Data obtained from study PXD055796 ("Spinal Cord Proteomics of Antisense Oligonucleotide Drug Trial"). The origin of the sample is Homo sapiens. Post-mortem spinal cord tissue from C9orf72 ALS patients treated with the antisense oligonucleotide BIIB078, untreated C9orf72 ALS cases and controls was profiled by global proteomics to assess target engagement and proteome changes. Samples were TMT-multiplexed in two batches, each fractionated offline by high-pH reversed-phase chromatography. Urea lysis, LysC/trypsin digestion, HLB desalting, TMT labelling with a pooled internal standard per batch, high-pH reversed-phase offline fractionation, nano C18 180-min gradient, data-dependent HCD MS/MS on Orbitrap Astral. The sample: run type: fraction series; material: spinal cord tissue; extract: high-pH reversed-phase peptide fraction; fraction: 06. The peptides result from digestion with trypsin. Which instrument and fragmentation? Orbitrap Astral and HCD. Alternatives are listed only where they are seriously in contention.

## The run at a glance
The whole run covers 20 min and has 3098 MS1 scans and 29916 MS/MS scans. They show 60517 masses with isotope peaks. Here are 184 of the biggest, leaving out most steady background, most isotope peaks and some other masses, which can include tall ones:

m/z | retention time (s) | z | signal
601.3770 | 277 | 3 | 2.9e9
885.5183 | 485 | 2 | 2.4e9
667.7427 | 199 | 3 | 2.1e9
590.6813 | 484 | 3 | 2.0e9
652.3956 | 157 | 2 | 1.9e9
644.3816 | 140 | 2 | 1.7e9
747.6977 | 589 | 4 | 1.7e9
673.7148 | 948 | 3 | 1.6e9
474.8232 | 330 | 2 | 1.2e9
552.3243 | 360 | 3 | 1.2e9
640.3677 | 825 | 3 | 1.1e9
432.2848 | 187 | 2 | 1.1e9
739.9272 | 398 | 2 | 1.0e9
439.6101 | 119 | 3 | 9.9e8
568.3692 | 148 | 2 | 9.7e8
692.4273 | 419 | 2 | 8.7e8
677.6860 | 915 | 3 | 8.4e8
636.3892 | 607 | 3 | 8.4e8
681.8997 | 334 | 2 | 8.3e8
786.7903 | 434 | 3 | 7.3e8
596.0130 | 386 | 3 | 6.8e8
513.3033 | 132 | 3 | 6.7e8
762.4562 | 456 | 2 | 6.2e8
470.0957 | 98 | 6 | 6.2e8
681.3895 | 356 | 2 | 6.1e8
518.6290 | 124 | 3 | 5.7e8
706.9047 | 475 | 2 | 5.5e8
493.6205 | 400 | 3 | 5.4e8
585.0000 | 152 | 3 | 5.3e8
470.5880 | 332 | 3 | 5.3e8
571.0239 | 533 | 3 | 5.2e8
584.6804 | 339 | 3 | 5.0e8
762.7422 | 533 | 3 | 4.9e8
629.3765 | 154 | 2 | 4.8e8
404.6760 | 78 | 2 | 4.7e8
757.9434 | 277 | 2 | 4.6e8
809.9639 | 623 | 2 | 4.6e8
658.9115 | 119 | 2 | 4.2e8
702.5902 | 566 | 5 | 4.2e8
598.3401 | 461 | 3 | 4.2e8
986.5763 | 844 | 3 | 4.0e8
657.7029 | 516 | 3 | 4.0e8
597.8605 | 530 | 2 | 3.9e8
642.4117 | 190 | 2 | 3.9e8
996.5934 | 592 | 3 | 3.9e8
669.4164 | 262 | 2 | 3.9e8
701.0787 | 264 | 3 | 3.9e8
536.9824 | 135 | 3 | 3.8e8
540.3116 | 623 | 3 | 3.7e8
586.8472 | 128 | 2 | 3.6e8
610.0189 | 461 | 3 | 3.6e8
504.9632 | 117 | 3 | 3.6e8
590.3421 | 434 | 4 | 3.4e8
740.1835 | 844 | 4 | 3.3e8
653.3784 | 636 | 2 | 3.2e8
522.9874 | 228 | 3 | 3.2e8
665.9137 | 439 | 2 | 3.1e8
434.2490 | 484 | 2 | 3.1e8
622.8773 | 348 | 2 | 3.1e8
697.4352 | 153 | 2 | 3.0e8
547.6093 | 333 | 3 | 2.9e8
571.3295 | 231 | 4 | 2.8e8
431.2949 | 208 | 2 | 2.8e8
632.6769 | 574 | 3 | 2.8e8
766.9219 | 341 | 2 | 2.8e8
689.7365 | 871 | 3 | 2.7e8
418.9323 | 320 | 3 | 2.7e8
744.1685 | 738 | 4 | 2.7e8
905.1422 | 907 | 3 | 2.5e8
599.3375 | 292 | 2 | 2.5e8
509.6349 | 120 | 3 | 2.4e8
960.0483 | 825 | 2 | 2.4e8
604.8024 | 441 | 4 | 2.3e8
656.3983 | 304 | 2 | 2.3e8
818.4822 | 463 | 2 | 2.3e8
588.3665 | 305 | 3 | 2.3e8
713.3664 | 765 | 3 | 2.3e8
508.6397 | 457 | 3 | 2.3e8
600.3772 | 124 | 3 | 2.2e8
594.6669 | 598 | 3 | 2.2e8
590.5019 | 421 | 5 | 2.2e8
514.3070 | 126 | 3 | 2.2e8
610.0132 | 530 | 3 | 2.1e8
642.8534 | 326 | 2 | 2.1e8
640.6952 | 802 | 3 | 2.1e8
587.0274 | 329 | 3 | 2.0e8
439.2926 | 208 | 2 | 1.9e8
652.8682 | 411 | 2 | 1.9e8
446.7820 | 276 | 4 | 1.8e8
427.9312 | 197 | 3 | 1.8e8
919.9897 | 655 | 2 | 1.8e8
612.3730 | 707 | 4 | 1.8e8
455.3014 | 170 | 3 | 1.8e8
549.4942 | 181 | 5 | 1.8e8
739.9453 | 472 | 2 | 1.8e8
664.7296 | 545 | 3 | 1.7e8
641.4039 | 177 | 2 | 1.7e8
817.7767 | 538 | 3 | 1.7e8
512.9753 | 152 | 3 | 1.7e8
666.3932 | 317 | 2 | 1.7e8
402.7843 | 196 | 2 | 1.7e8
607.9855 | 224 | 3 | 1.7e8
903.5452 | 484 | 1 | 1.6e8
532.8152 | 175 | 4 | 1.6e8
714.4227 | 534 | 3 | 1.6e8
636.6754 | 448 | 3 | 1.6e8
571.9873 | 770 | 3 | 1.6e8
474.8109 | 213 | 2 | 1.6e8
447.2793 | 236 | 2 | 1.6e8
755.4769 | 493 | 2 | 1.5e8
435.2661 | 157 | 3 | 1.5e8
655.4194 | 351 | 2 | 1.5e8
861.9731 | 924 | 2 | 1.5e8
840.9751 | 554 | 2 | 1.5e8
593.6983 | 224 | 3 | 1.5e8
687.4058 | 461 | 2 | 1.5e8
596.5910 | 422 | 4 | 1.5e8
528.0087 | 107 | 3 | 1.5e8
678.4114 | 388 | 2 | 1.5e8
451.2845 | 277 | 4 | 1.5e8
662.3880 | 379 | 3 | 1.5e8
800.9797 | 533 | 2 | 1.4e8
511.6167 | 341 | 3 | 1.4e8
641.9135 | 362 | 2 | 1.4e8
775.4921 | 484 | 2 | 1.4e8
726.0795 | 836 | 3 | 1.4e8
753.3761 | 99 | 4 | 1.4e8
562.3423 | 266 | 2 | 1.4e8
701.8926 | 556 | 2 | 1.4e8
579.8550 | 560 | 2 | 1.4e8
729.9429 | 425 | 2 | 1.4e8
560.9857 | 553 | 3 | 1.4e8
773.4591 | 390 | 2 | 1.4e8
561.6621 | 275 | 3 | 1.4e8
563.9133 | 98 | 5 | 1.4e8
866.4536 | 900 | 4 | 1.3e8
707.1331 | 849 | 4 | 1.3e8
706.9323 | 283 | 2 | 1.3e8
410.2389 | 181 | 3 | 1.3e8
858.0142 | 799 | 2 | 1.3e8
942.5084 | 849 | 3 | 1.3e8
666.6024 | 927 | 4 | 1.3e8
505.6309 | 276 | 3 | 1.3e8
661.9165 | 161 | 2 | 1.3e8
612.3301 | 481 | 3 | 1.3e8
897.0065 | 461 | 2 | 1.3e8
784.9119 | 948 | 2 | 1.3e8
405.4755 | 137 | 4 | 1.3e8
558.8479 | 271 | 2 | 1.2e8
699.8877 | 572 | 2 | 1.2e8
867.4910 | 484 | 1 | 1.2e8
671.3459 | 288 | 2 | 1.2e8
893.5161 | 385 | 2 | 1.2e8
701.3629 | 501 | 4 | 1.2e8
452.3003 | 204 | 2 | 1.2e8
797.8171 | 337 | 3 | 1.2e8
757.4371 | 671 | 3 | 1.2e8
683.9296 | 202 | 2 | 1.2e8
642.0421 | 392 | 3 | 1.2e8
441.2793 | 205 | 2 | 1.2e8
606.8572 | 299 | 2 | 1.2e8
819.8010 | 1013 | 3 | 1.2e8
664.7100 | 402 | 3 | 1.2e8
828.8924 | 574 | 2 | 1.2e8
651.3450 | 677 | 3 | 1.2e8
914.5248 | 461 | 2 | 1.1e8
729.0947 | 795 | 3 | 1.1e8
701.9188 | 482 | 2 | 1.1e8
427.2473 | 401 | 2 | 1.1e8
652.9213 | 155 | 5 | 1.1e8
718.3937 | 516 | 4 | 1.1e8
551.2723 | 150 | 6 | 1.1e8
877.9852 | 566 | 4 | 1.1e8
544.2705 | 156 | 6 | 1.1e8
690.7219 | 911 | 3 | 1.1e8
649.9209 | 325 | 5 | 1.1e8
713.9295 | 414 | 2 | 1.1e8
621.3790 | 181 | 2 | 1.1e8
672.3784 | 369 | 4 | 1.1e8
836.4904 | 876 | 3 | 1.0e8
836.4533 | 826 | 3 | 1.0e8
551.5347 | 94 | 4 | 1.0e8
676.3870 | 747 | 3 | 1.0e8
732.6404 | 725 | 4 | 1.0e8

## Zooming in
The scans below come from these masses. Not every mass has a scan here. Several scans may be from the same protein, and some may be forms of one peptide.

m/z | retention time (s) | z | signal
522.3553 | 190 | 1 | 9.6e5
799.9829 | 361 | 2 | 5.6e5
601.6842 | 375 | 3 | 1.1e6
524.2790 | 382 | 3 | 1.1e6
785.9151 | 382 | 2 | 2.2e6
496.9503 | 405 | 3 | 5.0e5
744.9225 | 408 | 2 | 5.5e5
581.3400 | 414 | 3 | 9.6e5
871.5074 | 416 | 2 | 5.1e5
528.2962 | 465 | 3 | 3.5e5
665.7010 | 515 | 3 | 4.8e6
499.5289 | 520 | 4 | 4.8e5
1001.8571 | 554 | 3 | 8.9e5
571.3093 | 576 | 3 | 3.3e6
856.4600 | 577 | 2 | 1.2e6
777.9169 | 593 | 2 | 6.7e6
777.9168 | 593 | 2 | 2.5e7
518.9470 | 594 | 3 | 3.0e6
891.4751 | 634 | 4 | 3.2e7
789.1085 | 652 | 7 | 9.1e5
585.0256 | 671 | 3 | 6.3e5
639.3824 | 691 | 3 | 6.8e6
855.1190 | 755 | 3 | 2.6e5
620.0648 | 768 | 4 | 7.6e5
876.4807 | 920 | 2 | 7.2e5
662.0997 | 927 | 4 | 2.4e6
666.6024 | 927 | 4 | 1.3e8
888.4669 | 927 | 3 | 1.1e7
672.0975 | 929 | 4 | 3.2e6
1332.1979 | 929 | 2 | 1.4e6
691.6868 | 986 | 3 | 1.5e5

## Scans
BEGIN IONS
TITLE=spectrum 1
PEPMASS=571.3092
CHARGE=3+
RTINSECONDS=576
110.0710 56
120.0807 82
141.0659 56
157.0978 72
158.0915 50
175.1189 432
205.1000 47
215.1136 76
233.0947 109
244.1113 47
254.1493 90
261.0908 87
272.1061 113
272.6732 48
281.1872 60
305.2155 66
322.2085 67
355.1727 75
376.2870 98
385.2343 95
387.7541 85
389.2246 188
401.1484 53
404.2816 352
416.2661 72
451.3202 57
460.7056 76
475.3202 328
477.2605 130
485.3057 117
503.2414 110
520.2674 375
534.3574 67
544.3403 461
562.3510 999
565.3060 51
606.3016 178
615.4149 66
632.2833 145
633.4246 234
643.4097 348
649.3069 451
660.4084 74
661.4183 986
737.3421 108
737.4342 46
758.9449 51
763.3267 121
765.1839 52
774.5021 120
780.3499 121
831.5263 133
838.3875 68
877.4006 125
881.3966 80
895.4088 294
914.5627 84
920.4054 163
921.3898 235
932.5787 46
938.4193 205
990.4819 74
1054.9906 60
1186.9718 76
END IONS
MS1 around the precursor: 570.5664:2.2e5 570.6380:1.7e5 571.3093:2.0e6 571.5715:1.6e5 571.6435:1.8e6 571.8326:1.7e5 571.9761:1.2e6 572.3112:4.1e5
Peak annotations:
m/z 158.0915: y1-NH3+
m/z 175.1189: y1+
m/z 205.1000: int(TM-CO)
m/z 215.1136: int(GR(+0.98))
m/z 233.0947: int(TM)
m/z 261.0908: int(ME)
m/z 305.2155: cleaved tag
m/z 376.2870: a1+
m/z 389.2246: y3+
m/z 404.2816: b1+
m/z 460.7056: y8-H2O++
m/z 475.3202: b2+
m/z 503.2414: y4-NH3+
m/z 520.2674: y4+
m/z 534.3574: a3+
m/z 544.3403: b3-H2O+
m/z 562.3510: b3+
m/z 565.3060: p-H2O+++
m/z 632.2833: y5-NH3+
m/z 633.4246: a4+
m/z 643.4097: b4-H2O+
m/z 649.3069: y5+
m/z 661.4183: b4+
m/z 763.3267: y6-NH3+
m/z 774.5021: b5+
m/z 780.3499: y6+
m/z 831.5263: b6+
m/z 881.3966: y7+
m/z 914.5627: b7-H2O+
m/z 920.4054: y8-H2O+
m/z 921.3898: y8-NH3+
m/z 932.5787: b7+
m/z 938.4193: y8+
Rank 1: (+304.21)-VASVLGTMEMGR(+0.98)R (confidence 90%)

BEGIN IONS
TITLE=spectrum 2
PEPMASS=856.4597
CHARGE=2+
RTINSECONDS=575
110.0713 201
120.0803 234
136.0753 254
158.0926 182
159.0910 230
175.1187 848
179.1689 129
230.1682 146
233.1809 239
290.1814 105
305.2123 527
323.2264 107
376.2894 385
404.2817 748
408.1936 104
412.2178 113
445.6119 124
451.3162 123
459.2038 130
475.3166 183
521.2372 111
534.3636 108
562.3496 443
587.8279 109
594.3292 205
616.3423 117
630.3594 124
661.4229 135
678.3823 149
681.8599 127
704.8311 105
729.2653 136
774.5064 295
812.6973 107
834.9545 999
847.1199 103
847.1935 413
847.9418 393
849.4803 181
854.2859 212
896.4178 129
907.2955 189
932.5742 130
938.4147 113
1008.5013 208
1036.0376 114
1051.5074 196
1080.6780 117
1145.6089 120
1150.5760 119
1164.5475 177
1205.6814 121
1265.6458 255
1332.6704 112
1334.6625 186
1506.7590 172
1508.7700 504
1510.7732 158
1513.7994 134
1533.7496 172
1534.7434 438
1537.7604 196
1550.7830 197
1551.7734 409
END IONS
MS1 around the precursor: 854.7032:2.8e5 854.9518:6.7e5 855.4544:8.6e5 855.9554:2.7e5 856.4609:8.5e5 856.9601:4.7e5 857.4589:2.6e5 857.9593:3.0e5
The same neutral mass as scan 1, in a different charge state and at about the same time. Shared peaks include that scan's b1+, b2+, b3+, b4+, b5+, b7+, y1+ and y8+.
Peak annotations:
m/z 158.0926: y1-NH3+
m/z 175.1187: y1+
m/z 305.2123: cleaved tag
m/z 376.2894: a1+
m/z 404.2817: b1+
m/z 475.3166: b2+
m/z 534.3636: a3+
m/z 562.3496: b3+
m/z 661.4229: b4+
m/z 774.5064: b5+
m/z 847.9418: p-NH3++
m/z 932.5742: b7+
m/z 938.4147: y8+
m/z 1051.5074: y9+
m/z 1150.5760: y10+
Rank 1: (+304.21)-VASVLGTMEMGR(+0.98)R (confidence 90%)

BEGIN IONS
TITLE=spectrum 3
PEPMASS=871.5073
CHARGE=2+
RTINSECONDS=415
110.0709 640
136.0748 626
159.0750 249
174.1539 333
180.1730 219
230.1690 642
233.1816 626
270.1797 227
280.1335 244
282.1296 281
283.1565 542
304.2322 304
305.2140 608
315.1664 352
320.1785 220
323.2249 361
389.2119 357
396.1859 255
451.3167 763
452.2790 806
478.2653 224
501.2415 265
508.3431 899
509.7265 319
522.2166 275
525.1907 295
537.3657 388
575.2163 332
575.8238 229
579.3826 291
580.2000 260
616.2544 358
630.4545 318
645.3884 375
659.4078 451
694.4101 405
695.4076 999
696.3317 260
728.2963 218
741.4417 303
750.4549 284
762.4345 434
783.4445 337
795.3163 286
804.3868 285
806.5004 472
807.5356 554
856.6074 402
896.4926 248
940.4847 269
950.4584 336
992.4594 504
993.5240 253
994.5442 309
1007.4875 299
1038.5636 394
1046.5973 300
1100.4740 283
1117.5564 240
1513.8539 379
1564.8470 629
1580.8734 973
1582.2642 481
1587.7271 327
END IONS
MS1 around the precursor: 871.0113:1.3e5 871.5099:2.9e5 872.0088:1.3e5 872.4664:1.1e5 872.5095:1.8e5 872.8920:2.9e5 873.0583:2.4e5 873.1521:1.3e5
Peak annotations:
m/z 305.2140: cleaved tag
m/z 451.3167: y1+
m/z 452.2790: b1+
m/z 508.3431: y2+
m/z 537.3657: a2+
m/z 694.4101: b3+
m/z 806.5004: y5+
m/z 993.5240: b6+
Rank 1: (+304.21)-FLEQNGQLGK(+304.21) (confidence 99%)

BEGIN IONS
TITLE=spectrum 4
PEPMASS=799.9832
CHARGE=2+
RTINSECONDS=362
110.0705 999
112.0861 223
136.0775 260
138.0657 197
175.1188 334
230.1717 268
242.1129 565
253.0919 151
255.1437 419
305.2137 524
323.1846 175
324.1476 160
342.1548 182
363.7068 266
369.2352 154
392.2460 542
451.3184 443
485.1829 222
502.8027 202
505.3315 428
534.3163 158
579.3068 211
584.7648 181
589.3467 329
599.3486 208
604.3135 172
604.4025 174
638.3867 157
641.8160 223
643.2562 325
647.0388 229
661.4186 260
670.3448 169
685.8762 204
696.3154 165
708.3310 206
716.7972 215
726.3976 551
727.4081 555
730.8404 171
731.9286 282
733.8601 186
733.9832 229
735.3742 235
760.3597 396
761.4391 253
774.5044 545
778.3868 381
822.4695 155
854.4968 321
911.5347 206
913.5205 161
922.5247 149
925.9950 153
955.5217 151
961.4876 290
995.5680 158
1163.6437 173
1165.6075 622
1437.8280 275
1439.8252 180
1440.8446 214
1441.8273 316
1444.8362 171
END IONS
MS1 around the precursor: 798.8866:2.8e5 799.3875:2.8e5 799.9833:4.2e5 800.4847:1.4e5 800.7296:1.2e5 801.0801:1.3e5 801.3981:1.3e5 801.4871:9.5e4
Peak annotations:
m/z 305.2137: cleaved tag
m/z 392.2460: b1+
m/z 451.3184: y1+
m/z 505.3315: b2+
m/z 604.4025: b3+
m/z 661.4186: b4+
m/z 774.5044: b5+
m/z 995.5680: y7+
Rank 1: (+304.21)-SIVGLSGTEK(+304.21) (confidence 75%)

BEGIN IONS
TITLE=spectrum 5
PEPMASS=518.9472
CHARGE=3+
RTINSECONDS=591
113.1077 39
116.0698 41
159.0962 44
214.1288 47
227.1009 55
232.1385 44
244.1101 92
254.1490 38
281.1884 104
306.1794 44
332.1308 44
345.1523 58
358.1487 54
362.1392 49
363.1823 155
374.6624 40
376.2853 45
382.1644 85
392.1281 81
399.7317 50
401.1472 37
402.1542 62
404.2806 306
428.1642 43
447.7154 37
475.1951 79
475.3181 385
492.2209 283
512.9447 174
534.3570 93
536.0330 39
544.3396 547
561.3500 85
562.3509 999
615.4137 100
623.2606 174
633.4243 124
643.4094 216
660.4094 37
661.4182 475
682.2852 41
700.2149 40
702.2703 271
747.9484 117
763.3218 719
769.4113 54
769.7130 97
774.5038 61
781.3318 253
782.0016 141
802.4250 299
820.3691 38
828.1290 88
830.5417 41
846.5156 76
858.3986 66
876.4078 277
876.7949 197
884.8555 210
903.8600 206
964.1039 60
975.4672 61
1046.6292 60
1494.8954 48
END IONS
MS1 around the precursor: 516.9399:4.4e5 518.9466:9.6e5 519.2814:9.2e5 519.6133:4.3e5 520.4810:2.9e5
Relative to scan 2, this peptide measures about 157.09 Da lighter. Shared peaks include scan 2's b1+, b2+, b3+, b4+ and b5+. Moved by the same mass: scan 2's y8+ to 781.3318 (y7+ here).
Peak annotations:
m/z 214.1288: y2-H2O+
m/z 232.1385: y2+
m/z 362.1392: int(TME)
m/z 363.1823: y3+
m/z 376.2853: a1+
m/z 382.1644: y7-H2O++
m/z 392.1281: int(MEM)
m/z 404.2806: b1+
m/z 447.7154: y8++
m/z 475.1951: y4-NH3+
m/z 475.3181: b2+
m/z 492.2209: y4+
m/z 512.9447: p-H2O+++
m/z 534.3570: a3+
m/z 544.3396: b3-H2O+
m/z 562.3509: b3+
m/z 623.2606: y5+
m/z 633.4243: a4+
m/z 643.4094: b4-H2O+
m/z 661.4182: b4+
m/z 763.3218: y7-H2O+
m/z 774.5038: b5+
m/z 781.3318: y7+
m/z 876.4078: y8-H2O+
m/z 975.4672: y9-H2O+
Rank 1: (+304.21)-VASVLGTMEMGR (confidence 99%)

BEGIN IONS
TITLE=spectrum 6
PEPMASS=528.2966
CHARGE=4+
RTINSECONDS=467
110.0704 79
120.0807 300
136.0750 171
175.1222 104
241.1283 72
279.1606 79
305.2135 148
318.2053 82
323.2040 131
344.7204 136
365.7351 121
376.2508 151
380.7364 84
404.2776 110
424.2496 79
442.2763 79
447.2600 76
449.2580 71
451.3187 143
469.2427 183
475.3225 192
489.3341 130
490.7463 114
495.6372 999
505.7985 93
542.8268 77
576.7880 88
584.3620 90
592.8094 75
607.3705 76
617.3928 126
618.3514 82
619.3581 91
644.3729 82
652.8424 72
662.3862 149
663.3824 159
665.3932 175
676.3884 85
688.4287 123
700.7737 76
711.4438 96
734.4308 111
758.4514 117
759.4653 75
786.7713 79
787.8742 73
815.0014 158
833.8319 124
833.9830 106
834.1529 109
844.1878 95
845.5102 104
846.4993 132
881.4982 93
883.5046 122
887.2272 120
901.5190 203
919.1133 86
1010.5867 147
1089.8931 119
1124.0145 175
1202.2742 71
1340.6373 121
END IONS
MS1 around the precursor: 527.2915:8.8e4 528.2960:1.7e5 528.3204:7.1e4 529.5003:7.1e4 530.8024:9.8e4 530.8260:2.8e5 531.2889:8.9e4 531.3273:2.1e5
Peak annotations:
m/z 136.0750: Imm-Y
m/z 305.2135: cleaved tag
m/z 376.2508: b1+
m/z 489.3341: b2+
m/z 617.3928: b3+
m/z 618.3514: y6+
m/z 619.3581: y6+ M+1
m/z 688.4287: b4+
m/z 759.4653: b5+
m/z 883.5046: y9-H2O+
Rank 1: (+304.21)-ALQAAYGASAPSVTSAALR picked at isotope +1 (confidence 90%)

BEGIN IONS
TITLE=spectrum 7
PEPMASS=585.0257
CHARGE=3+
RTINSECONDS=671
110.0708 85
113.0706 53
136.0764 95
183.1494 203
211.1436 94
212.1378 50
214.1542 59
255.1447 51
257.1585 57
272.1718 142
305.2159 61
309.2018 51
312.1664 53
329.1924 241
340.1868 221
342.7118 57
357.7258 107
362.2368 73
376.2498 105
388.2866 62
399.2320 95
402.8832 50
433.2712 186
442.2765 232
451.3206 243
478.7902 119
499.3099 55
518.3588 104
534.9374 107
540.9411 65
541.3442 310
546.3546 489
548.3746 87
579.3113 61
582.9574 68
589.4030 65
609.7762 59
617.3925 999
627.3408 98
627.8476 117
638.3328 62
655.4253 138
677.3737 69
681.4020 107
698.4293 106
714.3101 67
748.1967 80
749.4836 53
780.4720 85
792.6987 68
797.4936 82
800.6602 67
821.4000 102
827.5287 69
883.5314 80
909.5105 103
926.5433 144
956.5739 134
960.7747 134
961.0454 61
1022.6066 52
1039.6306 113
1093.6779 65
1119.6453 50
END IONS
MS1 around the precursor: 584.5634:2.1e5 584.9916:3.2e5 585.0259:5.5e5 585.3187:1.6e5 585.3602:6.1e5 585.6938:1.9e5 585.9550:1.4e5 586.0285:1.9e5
Peak annotations:
m/z 183.1494: int(PL-CO)
m/z 211.1436: int(PL)
m/z 255.1447: y2-NH3+
m/z 257.1585: int(VR(+0.98))
m/z 272.1718: y2+
m/z 305.2159: cleaved tag
m/z 312.1664: y3-NH3+
m/z 329.1924: y3+
m/z 340.1868: int(PLE)
m/z 376.2498: b1+
m/z 433.2712: b2+
m/z 442.2765: y4+
m/z 518.3588: a3+
m/z 541.3442: y5+
m/z 546.3546: b3+
m/z 617.3925: b4+
m/z 681.4020: y6-NH3+
m/z 698.4293: y6+
m/z 780.4720: y7-NH3+
m/z 797.4936: y7+
m/z 827.5287: b6+
m/z 909.5105: y8-NH3+
m/z 926.5433: y8+
m/z 956.5739: b7+
m/z 1022.6066: y9-NH3+
m/z 1039.6306: y9+
m/z 1119.6453: y10-NH3+
Rank 1: (+304.21)-AGLAPLEVR(+0.98)VLGPR (confidence 90%)

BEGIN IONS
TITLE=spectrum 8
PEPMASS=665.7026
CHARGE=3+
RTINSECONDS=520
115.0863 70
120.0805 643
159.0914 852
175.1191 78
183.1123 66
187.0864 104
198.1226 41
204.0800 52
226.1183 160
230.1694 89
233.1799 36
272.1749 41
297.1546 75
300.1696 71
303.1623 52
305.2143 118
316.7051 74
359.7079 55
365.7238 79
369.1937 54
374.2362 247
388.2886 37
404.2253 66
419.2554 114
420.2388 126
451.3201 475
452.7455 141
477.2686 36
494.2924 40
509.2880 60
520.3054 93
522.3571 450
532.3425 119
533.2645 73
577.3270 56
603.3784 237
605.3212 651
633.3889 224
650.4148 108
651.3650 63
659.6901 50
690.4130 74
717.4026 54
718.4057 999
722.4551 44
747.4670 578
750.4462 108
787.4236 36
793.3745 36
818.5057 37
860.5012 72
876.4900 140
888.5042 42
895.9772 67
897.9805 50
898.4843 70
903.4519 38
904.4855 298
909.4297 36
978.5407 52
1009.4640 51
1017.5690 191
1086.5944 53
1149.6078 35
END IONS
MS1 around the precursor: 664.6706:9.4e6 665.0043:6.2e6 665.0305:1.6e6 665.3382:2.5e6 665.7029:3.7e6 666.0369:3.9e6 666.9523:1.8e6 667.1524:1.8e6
Peak annotations:
m/z 159.0914: Imm-W
m/z 198.1226: int(PQ-CO)
m/z 226.1183: int(PQ)
m/z 272.1749: int(LW-CO)
m/z 297.1546: int(APQ)
m/z 300.1696: int(LW)
m/z 305.2143: cleaved tag
m/z 365.7238: y4-NH3++
m/z 374.2362: y4++
m/z 420.2388: b1+
m/z 451.3201: y1+
m/z 522.3571: y2+
m/z 577.3270: a3+
m/z 605.3212: b3+
m/z 633.3889: y3-NH3+
m/z 650.4148: y3+
m/z 690.4130: a4+
m/z 718.4057: b4+
m/z 747.4670: y4+
m/z 818.5057: y5+
m/z 876.4900: a5+
m/z 904.4855: b5+
m/z 978.5407: y6+
m/z 1017.5690: b6+
Rank 1: (+304.21)-DGQLWLC(+57.02)APQAK(+304.21) (confidence 99%)
Looks chimeric with: (+304.21)-NIAFFSTNC(+57.02)VEGTAR, 3+, precursor 664.34. Ions: y1+ 175.1191, y4+ 404.2253, b2+ 532.3425, y5+ 533.2645, b3+ 603.3784, b4+ 750.4462

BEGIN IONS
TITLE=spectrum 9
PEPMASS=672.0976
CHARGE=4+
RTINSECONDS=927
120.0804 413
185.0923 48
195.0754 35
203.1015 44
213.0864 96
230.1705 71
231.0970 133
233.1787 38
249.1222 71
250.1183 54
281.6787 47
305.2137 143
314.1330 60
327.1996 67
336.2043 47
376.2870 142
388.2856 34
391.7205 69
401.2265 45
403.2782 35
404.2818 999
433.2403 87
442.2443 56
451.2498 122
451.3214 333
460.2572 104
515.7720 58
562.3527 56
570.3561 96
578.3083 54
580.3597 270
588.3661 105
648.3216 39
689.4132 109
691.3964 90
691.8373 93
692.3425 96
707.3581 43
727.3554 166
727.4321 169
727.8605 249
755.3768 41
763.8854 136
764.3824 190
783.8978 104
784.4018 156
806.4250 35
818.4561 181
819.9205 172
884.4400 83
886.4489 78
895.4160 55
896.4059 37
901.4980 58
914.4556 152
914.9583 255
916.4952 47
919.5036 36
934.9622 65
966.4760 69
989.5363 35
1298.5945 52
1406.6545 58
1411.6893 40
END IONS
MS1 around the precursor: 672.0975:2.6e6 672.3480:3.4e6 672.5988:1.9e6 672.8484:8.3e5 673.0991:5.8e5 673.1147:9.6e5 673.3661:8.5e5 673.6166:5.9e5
Peak annotations: none made
Rank 1: not identified

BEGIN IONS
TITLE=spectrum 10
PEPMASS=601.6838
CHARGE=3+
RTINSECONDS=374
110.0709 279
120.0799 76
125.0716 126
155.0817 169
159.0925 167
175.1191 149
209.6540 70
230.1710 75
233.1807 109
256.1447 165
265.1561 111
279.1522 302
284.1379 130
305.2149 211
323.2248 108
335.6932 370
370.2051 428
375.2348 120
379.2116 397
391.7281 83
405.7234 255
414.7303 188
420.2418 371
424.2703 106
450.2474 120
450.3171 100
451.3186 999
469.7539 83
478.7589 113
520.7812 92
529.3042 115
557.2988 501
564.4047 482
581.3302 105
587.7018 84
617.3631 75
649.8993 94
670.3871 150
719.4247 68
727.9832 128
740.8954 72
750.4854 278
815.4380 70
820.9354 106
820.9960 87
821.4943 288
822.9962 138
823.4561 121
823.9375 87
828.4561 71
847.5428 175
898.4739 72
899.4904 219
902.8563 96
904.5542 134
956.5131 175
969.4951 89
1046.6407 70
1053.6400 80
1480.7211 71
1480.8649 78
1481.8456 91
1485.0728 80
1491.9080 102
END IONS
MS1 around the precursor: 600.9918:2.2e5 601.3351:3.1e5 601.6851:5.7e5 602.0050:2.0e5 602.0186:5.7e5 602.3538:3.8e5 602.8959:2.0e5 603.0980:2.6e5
Peak annotations:
m/z 110.0709: Imm-H
m/z 155.0817: int(GP)
m/z 159.0925: Imm-W
m/z 256.1447: int(PW-CO)
m/z 279.1522: b2++
m/z 284.1379: int(PW)
m/z 305.2149: cleaved tag
m/z 335.6932: b3++
m/z 370.2051: b4-H2O++
m/z 379.2116: b4++
m/z 405.7234: b5-H2O++
m/z 414.7303: b5++
m/z 420.2418: b1+
m/z 424.2703: y4++
m/z 450.2474: b6++
m/z 451.3186: y1+
m/z 469.7539: b7-H2O++
m/z 478.7589: b7++
m/z 529.3042: a2+
m/z 557.2988: b2+
m/z 564.4047: y2+
m/z 670.3871: b3+
m/z 750.4854: y3+
m/z 828.4561: b5+
m/z 847.5428: y4+
m/z 899.4904: b6+
m/z 904.5542: y5+
m/z 956.5131: b7+
m/z 1046.6407: y7+
Rank 1: (+304.21)-DHISAAGPWLK(+304.21) (confidence 99%)

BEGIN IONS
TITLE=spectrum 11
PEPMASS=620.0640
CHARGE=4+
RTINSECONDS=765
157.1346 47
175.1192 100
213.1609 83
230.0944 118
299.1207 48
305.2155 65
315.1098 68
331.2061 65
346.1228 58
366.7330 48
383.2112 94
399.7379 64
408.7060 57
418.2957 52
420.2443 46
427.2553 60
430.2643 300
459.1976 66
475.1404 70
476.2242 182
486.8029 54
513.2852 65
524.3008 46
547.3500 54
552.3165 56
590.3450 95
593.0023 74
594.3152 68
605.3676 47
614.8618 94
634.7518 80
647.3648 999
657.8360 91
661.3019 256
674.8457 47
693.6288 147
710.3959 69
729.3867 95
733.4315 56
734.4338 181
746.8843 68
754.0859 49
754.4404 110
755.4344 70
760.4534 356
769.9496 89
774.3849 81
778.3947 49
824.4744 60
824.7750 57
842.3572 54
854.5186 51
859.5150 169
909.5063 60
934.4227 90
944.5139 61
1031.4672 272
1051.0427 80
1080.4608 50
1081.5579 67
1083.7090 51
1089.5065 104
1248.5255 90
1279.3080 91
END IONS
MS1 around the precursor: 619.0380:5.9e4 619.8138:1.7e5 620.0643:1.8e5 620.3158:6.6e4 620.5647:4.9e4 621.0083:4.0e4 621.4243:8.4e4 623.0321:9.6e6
Peak annotations:
m/z 175.1192: y1+
m/z 213.1609: int(IV)
m/z 305.2155: cleaved tag
m/z 315.1098: int(C(+57.02)GP)
m/z 420.2443: b1+
m/z 459.1976: y3-NH3+
m/z 475.1404: int(C(+57.02)GPC(+57.02))
m/z 476.2242: y3+
m/z 590.3450: b3+
m/z 647.3648: b4+
m/z 661.3019: y5+
m/z 760.4534: b5+
m/z 774.3849: y6+
m/z 859.5150: b6+
m/z 934.4227: y7+
m/z 1031.4672: y8+
m/z 1248.5255: y10+
Rank 1: (+304.21)-DLGGIVLANAC(+57.02)GPC(+57.02)IGQWDR picked at isotope +1 (confidence 99%)

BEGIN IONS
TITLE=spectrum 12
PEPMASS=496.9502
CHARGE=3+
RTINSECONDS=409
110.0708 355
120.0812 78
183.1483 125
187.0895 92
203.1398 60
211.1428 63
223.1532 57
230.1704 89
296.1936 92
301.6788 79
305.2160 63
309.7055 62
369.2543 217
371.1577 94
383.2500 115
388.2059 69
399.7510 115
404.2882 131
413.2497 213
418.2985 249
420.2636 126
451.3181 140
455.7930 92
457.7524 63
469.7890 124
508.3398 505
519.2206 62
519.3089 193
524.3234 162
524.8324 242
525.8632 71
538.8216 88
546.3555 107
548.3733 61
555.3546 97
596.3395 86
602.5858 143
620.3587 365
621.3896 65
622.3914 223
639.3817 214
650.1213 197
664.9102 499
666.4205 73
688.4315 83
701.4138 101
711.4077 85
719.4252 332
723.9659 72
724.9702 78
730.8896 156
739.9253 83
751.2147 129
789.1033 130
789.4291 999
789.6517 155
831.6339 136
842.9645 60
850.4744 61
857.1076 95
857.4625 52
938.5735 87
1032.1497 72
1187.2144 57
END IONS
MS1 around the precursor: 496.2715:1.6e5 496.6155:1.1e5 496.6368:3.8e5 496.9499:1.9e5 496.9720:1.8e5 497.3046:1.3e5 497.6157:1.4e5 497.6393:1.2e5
Peak annotations:
m/z 305.2160: cleaved tag
m/z 404.2882: b1+
m/z 451.3181: y1+
m/z 508.3398: y2+
m/z 519.3089: b2+
m/z 620.3587: b3+
m/z 639.3817: y3+
m/z 701.4138: b4-H2O+
m/z 719.4252: b4+
m/z 850.4744: b5+
Rank 1: (+304.21)-VDTVMMGK(+304.21) (confidence 99%)

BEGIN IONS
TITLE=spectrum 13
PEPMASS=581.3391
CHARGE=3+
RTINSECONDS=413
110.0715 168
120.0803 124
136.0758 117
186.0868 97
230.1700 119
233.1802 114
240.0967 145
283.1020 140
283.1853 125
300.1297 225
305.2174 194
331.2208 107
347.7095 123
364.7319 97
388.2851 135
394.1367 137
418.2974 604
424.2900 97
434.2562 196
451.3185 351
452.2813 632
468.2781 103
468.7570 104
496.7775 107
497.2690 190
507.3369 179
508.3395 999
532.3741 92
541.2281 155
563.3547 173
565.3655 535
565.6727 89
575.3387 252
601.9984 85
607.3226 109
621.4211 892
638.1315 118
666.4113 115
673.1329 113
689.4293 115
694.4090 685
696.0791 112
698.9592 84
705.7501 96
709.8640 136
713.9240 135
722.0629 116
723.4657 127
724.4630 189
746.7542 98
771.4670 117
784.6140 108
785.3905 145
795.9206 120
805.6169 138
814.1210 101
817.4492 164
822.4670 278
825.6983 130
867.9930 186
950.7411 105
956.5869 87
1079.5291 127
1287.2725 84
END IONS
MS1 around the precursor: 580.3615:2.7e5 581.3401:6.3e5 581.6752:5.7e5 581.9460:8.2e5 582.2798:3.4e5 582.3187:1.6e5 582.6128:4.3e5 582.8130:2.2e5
The same neutral mass as scan 3, in a different charge state and at about the same time. Shared peaks include scan 3's b1+, b3+, y1+ and y2+.
Peak annotations:
m/z 120.0803: Imm-F
m/z 186.0868: int(GQ)
m/z 300.1297: int(QNG)
m/z 424.2900: a1+
m/z 451.3185: y1+
m/z 452.2813: b1+
m/z 508.3395: y2+
m/z 565.3655: b2+
m/z 575.3387: p-H2O+++
m/z 621.4211: y3+
m/z 666.4113: a3+
m/z 694.4090: b3+
m/z 822.4670: b4+
Rank 1: (+304.21)-FLEQNGQLGK(+304.21) (confidence 99%)

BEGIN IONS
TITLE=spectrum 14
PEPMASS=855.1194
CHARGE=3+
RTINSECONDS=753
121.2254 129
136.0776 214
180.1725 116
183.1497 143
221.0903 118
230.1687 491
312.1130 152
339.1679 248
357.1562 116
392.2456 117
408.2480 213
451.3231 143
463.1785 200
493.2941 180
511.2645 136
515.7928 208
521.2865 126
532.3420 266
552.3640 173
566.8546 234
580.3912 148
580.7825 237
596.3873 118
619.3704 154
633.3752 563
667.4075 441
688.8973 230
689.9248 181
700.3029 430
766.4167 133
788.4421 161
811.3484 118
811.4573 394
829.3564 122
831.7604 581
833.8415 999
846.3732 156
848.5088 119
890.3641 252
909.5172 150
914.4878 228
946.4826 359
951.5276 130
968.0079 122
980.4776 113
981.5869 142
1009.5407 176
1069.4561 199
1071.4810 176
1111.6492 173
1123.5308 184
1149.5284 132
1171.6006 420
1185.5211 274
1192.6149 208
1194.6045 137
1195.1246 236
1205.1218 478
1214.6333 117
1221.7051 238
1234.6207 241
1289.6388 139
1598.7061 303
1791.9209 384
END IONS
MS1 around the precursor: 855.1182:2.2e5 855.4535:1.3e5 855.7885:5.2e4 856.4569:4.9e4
Peak annotations:
m/z 136.0776: Imm-Y
m/z 633.3752: b5++
m/z 689.9248: b6++
m/z 700.3029: y5+
m/z 811.3484: y6-H2O+
m/z 811.4573: b8++
m/z 829.3564: y6+
m/z 1071.4810: y8+
m/z 1185.5211: y9+
m/z 1195.1246: b14++
m/z 1598.7061: y12+
Rank 1: (+304.21)-K(+304.21)LDNWLNELETYC(+57.02)TR (confidence 99%)

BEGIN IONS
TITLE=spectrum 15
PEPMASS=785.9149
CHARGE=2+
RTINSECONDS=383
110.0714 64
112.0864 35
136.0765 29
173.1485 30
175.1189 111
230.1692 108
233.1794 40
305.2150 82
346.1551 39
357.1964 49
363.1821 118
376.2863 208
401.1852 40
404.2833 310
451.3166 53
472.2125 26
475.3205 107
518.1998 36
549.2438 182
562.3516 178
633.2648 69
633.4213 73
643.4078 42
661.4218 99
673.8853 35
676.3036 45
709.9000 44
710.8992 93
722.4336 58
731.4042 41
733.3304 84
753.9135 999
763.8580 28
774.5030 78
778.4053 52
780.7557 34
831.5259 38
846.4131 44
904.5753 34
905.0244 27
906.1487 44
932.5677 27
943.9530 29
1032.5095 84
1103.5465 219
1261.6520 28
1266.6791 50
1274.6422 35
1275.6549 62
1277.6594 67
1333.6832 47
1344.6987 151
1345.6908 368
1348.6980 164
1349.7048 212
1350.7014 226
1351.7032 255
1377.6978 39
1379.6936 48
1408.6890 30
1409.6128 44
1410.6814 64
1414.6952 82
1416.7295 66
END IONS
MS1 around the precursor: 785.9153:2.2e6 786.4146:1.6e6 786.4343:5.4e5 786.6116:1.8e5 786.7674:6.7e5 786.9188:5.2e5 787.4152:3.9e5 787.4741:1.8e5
Compared with scan 5, the neutral mass is about 16.00 Da heavier. Recurring here: scan 5's b1+, b2+, b3+, b4+, b5+ and y3+.
Peak annotations:
m/z 112.0864: Imm-R-NH3
m/z 175.1189: y1+
m/z 305.2150: cleaved tag
m/z 346.1551: y3-NH3+
m/z 363.1821: y3+
m/z 376.2863: a1+
m/z 404.2833: b1+
m/z 475.3205: b2+
m/z 562.3516: b3+
m/z 633.4213: a4+
m/z 643.4078: b4-H2O+
m/z 661.4218: b4+
m/z 676.3036: y6-CH4SO+
m/z 733.3304: y7-CH4SO+
m/z 753.9135: p-CH4SO++
m/z 774.5030: b5+
m/z 831.5259: b6+
m/z 846.4131: y8-CH4SO+
m/z 904.5753: a7+
m/z 932.5677: b7+
m/z 1032.5095: y10-CH4SO+
m/z 1103.5465: y11-CH4SO+
Rank 1: (+304.21)-VASVLGTM(+15.99)EMGR (confidence 98%)

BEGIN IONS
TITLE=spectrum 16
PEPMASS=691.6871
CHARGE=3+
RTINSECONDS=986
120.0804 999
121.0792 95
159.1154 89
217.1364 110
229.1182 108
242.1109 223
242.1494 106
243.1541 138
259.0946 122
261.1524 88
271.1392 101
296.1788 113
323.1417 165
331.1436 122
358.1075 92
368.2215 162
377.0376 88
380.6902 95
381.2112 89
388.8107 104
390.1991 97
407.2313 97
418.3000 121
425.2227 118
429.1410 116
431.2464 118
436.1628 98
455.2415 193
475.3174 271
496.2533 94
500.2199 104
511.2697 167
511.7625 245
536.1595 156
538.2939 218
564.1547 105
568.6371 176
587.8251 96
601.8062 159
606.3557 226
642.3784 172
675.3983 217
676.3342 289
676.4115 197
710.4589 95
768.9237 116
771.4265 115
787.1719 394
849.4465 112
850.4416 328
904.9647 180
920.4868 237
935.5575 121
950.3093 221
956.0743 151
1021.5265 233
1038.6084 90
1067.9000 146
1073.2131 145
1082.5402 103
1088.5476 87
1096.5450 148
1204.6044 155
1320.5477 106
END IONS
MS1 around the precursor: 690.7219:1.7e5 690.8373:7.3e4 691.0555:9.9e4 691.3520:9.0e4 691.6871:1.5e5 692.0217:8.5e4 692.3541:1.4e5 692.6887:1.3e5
Peak annotations:
m/z 120.0804: Imm-F
m/z 331.1436: int(AMQ)
m/z 390.1991: y3-NH3+
m/z 407.2313: y3+
m/z 475.3174: b2+
m/z 606.3557: b3+
m/z 849.4465: b5+
m/z 920.4868: b6+
m/z 1021.5265: b7+
Rank 1: (+304.21)-VAMQDATAQMAMLQFI (confidence 85%)

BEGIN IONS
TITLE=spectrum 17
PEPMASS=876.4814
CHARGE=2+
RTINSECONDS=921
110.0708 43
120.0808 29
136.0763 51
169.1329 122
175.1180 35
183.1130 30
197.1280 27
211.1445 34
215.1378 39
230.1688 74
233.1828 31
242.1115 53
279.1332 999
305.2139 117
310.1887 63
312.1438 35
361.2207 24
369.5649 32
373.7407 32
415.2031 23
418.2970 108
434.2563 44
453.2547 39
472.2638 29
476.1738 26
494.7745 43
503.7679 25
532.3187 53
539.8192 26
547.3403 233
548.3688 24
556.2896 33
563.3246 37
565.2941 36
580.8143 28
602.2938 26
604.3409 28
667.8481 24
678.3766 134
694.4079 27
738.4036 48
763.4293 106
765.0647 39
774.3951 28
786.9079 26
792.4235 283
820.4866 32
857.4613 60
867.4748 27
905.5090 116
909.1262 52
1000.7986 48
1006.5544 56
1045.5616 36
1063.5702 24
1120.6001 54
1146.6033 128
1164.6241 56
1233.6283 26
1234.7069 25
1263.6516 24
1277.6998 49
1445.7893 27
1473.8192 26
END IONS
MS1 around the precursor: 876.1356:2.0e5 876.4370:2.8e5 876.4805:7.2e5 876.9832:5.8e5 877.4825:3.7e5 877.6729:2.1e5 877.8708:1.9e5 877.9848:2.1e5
Peak annotations:
m/z 136.0763: Imm-Y
m/z 169.1329: int(PV-CO)
m/z 197.1280: int(PV)
m/z 211.1445: int(IP)
m/z 215.1378: int(LT)
m/z 279.1332: y2+
m/z 305.2139: cleaved tag
m/z 434.2563: b1+
m/z 547.3403: b2+
m/z 678.3766: b3+
m/z 792.4235: b4+
m/z 867.4748: p-H2O++
m/z 905.5090: b5+
m/z 1006.5544: b6+
m/z 1045.5616: b7-H2O+
m/z 1063.5702: b7+
m/z 1146.6033: b8-H2O+
m/z 1164.6241: b8+
m/z 1277.6998: b9+
m/z 1473.8192: b11+
Rank 1: (+304.21)-ELMNLTGTIPVPY (confidence 99%)

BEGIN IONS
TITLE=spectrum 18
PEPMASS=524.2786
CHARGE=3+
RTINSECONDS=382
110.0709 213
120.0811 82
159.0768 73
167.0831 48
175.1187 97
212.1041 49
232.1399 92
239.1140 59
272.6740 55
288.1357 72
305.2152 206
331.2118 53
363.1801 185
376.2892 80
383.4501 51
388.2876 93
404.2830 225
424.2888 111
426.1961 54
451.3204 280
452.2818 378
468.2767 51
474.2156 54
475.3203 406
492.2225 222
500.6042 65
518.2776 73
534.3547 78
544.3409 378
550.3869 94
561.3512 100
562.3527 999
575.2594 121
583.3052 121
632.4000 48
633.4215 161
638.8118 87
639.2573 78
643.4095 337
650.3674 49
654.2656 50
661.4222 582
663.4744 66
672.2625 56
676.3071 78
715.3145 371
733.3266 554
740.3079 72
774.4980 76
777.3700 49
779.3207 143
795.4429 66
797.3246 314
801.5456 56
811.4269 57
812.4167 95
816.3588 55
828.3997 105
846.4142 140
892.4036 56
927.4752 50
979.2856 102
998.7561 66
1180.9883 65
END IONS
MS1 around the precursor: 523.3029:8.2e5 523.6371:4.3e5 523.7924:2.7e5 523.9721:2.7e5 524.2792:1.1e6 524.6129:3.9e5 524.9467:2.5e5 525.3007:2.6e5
Same neutral mass as scan 15, in a different charge state and at about the same time. Recurring here: that scan's b1+, b2+, b3+, b4+, b5+, y1+ and y3+.
Peak annotations:
m/z 159.0768: int(AS)
m/z 175.1187: y1+
m/z 232.1399: y2+
m/z 305.2152: cleaved tag
m/z 363.1801: y3+
m/z 376.2892: a1+
m/z 404.2830: b1+
m/z 474.2156: y4-H2O+
m/z 475.3203: b2+
m/z 492.2225: y4+
m/z 518.2776: p-H2O+++
m/z 534.3547: a3+
m/z 544.3409: b3-H2O+
m/z 562.3527: b3+
m/z 575.2594: y5-CH4SO+
m/z 633.4215: a4+
m/z 639.2573: y5+
m/z 643.4095: b4-H2O+
m/z 661.4222: b4+
m/z 676.3071: y6-CH4SO+
m/z 733.3266: y7-CH4SO+
m/z 740.3079: y6+
m/z 774.4980: b5+
m/z 779.3207: y7-H2O+
m/z 797.3246: y7+
m/z 846.4142: y8-CH4SO+
m/z 892.4036: y8-H2O+
Rank 1: (+304.21)-VASVLGTM(+15.99)EMGR (confidence 99%)

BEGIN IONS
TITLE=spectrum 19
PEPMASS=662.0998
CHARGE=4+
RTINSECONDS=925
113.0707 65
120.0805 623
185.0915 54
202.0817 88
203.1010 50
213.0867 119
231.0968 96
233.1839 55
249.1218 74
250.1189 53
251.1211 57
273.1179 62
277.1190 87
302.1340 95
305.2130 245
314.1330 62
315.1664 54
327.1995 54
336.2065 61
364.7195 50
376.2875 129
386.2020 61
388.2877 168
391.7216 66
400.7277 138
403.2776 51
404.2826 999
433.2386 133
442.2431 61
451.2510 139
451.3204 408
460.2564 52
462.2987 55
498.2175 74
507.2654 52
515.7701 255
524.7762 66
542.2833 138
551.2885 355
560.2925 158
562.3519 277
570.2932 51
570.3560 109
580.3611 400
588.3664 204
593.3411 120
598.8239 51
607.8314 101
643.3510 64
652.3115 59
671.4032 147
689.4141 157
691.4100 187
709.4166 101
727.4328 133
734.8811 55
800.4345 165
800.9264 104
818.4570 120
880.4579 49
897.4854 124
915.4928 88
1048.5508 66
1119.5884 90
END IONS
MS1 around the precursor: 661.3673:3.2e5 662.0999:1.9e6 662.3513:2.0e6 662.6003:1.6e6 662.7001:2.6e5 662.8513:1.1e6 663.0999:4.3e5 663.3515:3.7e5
Peak annotations: none made
Rank 1: no confident match

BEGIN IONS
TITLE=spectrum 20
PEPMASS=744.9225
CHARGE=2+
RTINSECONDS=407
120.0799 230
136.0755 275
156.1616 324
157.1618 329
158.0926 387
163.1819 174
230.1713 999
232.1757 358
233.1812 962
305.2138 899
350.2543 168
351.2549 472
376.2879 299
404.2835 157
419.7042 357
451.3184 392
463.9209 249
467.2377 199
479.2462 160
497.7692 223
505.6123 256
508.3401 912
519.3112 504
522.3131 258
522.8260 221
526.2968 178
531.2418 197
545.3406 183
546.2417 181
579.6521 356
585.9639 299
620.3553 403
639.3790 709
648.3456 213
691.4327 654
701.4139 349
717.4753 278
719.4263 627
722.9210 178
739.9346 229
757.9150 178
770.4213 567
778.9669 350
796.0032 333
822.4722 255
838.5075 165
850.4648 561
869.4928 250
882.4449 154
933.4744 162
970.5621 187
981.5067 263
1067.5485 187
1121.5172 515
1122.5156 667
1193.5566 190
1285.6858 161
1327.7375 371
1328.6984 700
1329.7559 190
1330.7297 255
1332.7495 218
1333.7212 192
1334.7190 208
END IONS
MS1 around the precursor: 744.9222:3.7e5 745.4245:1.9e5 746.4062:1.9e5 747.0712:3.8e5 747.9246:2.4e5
Same neutral mass as scan 12, at another charge and at about the same time. Recurring here: that scan's b1+, b2+, b3+, b4+, b5+, y1+, y2+ and y3+.
Peak annotations:
m/z 305.2138: cleaved tag
m/z 376.2879: a1+
m/z 404.2835: b1+
m/z 451.3184: y1+
m/z 508.3401: y2+
m/z 519.3112: b2+
m/z 620.3553: b3+
m/z 639.3790: y3+
m/z 691.4327: a4+
m/z 701.4139: b4-H2O+
m/z 719.4263: b4+
m/z 770.4213: y4+
m/z 822.4722: a5+
m/z 850.4648: b5+
m/z 869.4928: y5+
m/z 981.5067: b6+
m/z 1067.5485: y7-H2O+
Rank 1: (+304.21)-VDTVMMGK(+304.21) (confidence 99%)

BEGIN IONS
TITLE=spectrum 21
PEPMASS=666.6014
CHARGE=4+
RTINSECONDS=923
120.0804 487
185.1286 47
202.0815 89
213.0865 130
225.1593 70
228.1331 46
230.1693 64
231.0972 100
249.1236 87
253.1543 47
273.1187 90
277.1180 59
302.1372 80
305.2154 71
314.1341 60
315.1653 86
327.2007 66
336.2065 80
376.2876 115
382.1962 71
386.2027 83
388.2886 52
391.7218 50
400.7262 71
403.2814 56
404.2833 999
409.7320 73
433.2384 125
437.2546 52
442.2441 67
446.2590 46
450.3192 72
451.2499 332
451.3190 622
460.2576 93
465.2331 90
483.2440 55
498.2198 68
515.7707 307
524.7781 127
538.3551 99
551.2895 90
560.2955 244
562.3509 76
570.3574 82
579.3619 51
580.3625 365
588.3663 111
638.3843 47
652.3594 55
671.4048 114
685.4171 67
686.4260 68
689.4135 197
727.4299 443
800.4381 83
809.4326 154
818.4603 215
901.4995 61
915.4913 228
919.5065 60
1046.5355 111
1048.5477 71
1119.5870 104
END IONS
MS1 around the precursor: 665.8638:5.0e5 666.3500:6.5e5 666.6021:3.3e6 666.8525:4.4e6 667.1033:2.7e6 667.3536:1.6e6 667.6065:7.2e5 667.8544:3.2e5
Peak annotations:
m/z 120.0804: Imm-F
m/z 185.1286: int(AL)
m/z 202.0815: int(SN)
m/z 213.0865: int(TE-H2O)
m/z 228.1331: int(NL)
m/z 231.0972: int(TE)
m/z 249.1236: int(FE-CO)
m/z 273.1187: int(ASN)
m/z 277.1180: int(FE)
m/z 302.1372: int(TEA)
m/z 305.2154: cleaved tag
m/z 315.1653: int(SNL)
m/z 376.2876: a1+
m/z 386.2027: int(LASN)
m/z 404.2833: b1+
m/z 451.3190: y1+
m/z 562.3509: y2-H2O+
m/z 570.3574: b3-H2O+
m/z 580.3625: y2+
m/z 588.3663: b3+
m/z 671.4048: b4-H2O+
m/z 689.4135: b4+
m/z 727.4299: y3+
m/z 800.4381: b5-H2O+
m/z 818.4603: b5+
m/z 901.4995: b6-H2O+
m/z 915.4913: y5+
m/z 919.5065: b6+
m/z 1046.5355: y6+
m/z 1048.5477: b7+
m/z 1119.5870: b8+
Rank 1: (+304.21)-VPSTETEALASNLMGMFEK(+304.21) (confidence 99%)

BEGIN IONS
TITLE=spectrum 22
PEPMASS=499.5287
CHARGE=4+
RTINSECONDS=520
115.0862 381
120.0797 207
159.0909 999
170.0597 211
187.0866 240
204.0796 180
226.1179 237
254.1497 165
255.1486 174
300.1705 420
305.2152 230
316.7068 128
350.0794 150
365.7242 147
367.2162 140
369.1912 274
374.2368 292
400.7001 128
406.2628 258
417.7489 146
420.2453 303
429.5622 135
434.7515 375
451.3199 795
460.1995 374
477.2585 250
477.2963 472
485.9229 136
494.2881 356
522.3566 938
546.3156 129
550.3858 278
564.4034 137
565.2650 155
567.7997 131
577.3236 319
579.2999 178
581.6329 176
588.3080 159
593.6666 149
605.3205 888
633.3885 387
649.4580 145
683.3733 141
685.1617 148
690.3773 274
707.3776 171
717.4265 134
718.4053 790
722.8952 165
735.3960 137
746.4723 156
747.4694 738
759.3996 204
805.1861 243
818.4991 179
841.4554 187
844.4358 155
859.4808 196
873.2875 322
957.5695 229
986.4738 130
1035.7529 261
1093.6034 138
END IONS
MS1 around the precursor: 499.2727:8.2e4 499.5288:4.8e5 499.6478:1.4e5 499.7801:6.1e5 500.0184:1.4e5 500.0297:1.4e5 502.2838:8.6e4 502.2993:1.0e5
The same neutral mass as scan 8, at another charge and at about the same time. The peaks in common include scan 8's b1+, b3+, b4+, y1+, y2+, y4+, y4++ and y5+.
Peak annotations:
m/z 159.0909: Imm-W
m/z 226.1179: int(PQ)
m/z 300.1705: int(LW)
m/z 305.2152: cleaved tag
m/z 365.7242: y4-NH3++
m/z 374.2368: y4++
m/z 420.2453: b1+
m/z 451.3199: y1+
m/z 460.1995: int(WLC(+57.02))
m/z 477.2585: b2+
m/z 522.3566: y2+
m/z 546.3156: y7++
m/z 577.3236: a3+
m/z 605.3205: b3+
m/z 633.3885: y3-NH3+
m/z 718.4053: b4+
m/z 747.4694: y4+
m/z 818.4991: y5+
Rank 1: (+304.21)-DGQLWLC(+57.02)APQAK(+304.21) (confidence 99%)

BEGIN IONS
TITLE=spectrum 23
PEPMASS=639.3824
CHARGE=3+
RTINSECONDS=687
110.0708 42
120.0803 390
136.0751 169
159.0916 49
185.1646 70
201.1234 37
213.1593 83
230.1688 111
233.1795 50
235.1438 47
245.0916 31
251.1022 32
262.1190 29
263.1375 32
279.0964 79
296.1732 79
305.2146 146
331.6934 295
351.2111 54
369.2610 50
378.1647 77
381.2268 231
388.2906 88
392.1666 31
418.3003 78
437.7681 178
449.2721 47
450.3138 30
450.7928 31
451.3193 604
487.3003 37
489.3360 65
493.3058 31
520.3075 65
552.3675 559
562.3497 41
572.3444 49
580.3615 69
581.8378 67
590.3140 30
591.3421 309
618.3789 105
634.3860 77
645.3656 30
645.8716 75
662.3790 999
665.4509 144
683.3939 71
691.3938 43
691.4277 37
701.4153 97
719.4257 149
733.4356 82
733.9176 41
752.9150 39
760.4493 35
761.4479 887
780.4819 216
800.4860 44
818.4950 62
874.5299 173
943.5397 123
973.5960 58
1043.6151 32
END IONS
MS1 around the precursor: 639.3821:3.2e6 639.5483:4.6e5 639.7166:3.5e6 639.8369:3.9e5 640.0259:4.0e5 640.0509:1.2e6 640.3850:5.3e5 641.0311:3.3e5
Peak annotations:
m/z 136.0751: Imm-Y
m/z 185.1646: int(VI-CO)
m/z 213.1593: int(VI)
m/z 235.1438: int(VY-CO)
m/z 251.1022: int(YD-CO)
m/z 263.1375: int(VY)
m/z 279.0964: int(YD)
m/z 305.2146: cleaved tag
m/z 378.1647: int(VYD)
m/z 449.2721: b2+
m/z 451.3193: y1+
m/z 520.3075: b3+
m/z 552.3675: y2+
m/z 591.3421: b4+
m/z 634.3860: a5+
m/z 662.3790: b5+
m/z 665.4509: y3+
m/z 761.4479: b6+
m/z 780.4819: y4+
m/z 874.5299: b7+
m/z 943.5397: y5+
m/z 973.5960: b8+
Rank 1: (+304.21)-GSAAAVIVYDITK(+304.21) (confidence 99%)

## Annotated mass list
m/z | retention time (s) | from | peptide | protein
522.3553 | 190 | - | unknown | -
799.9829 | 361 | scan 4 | (+304.21)-SIVGLSGTEK(+304.21) (uncertain) | ARHGAP5, if the peptide is right
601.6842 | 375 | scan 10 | (+304.21)-DHISAAGPWLK(+304.21) | ACO2
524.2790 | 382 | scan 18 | (+304.21)-VASVLGTM(+15.99)EMGR | AKR7A2
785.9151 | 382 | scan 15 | (+304.21)-VASVLGTM(+15.99)EMGR | AKR7A2
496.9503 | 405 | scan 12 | (+304.21)-VDTVMMGK(+304.21) | SYNE1
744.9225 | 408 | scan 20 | (+304.21)-VDTVMMGK(+304.21) | SYNE1
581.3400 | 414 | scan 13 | (+304.21)-FLEQNGQLGK(+304.21) | SYNE1
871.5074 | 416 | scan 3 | (+304.21)-FLEQNGQLGK(+304.21) | SYNE1
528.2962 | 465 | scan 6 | (+304.21)-ALQAAYGASAPSVTSAALR picked at isotope +1 | AKR7A2
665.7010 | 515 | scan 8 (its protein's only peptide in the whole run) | (+304.21)-DGQLWLC(+57.02)APQAK(+304.21) | USP9X (or a close relative) (rests on one peptide)
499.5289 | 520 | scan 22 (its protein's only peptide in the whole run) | (+304.21)-DGQLWLC(+57.02)APQAK(+304.21) | USP9X (or a close relative) (rests on one peptide)
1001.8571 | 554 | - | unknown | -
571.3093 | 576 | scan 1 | (+304.21)-VASVLGTMEMGR(+0.98)R | AKR7A2
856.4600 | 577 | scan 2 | (+304.21)-VASVLGTMEMGR(+0.98)R | AKR7A2
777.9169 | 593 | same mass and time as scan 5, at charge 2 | (+304.21)-VASVLGTMEMGR | AKR7A2
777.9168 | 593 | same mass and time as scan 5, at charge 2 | (+304.21)-VASVLGTMEMGR | AKR7A2
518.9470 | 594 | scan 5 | (+304.21)-VASVLGTMEMGR | AKR7A2
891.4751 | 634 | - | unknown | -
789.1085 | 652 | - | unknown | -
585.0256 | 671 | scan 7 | (+304.21)-AGLAPLEVR(+0.98)VLGPR | FLNB
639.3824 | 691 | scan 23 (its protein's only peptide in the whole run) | (+304.21)-GSAAAVIVYDITK(+304.21) | RAB31 (rests on one peptide)
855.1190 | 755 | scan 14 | (+304.21)-K(+304.21)LDNWLNELETYC(+57.02)TR | RAB18
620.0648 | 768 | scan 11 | (+304.21)-DLGGIVLANAC(+57.02)GPC(+57.02)IGQWDR picked at isotope +1 | ACO2
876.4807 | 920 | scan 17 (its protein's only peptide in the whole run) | (+304.21)-ELMNLTGTIPVPY | TSG101 (rests on one peptide)
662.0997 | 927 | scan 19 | unknown | -
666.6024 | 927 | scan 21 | (+304.21)-VPSTETEALASNLMGMFEK(+304.21) | GDI1
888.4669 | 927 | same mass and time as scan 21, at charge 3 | (+304.21)-VPSTETEALASNLMGMFEK(+304.21) | GDI1
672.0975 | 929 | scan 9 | unknown | -
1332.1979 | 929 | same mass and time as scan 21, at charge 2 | (+304.21)-VPSTETEALASNLMGMFEK(+304.21) | GDI1
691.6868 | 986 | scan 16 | (+304.21)-VAMQDATAQMAMLQFI | ACO2

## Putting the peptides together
- Scans 1, 2, 5, 6, 15 and 18: 3 peptides of Aflatoxin B1 aldehyde reductase member 2 (AKR7A2, O43488). These scans cover residues 38-50 and 279-297 of its 359 residues.
- Scans 3, 12, 13 and 20: 2 peptides of Nesprin-1 (SYNE1, Q8NF91). These scans cover residues 3738-3745 and 5486-5495 of its 8797 residues.
- Scans 10, 11 and 16: 3 peptides of Aconitate hydratase, mitochondrial (ACO2, Q99798). These scans cover residues 96-111, 438-457 and 595-605 of its 780 residues.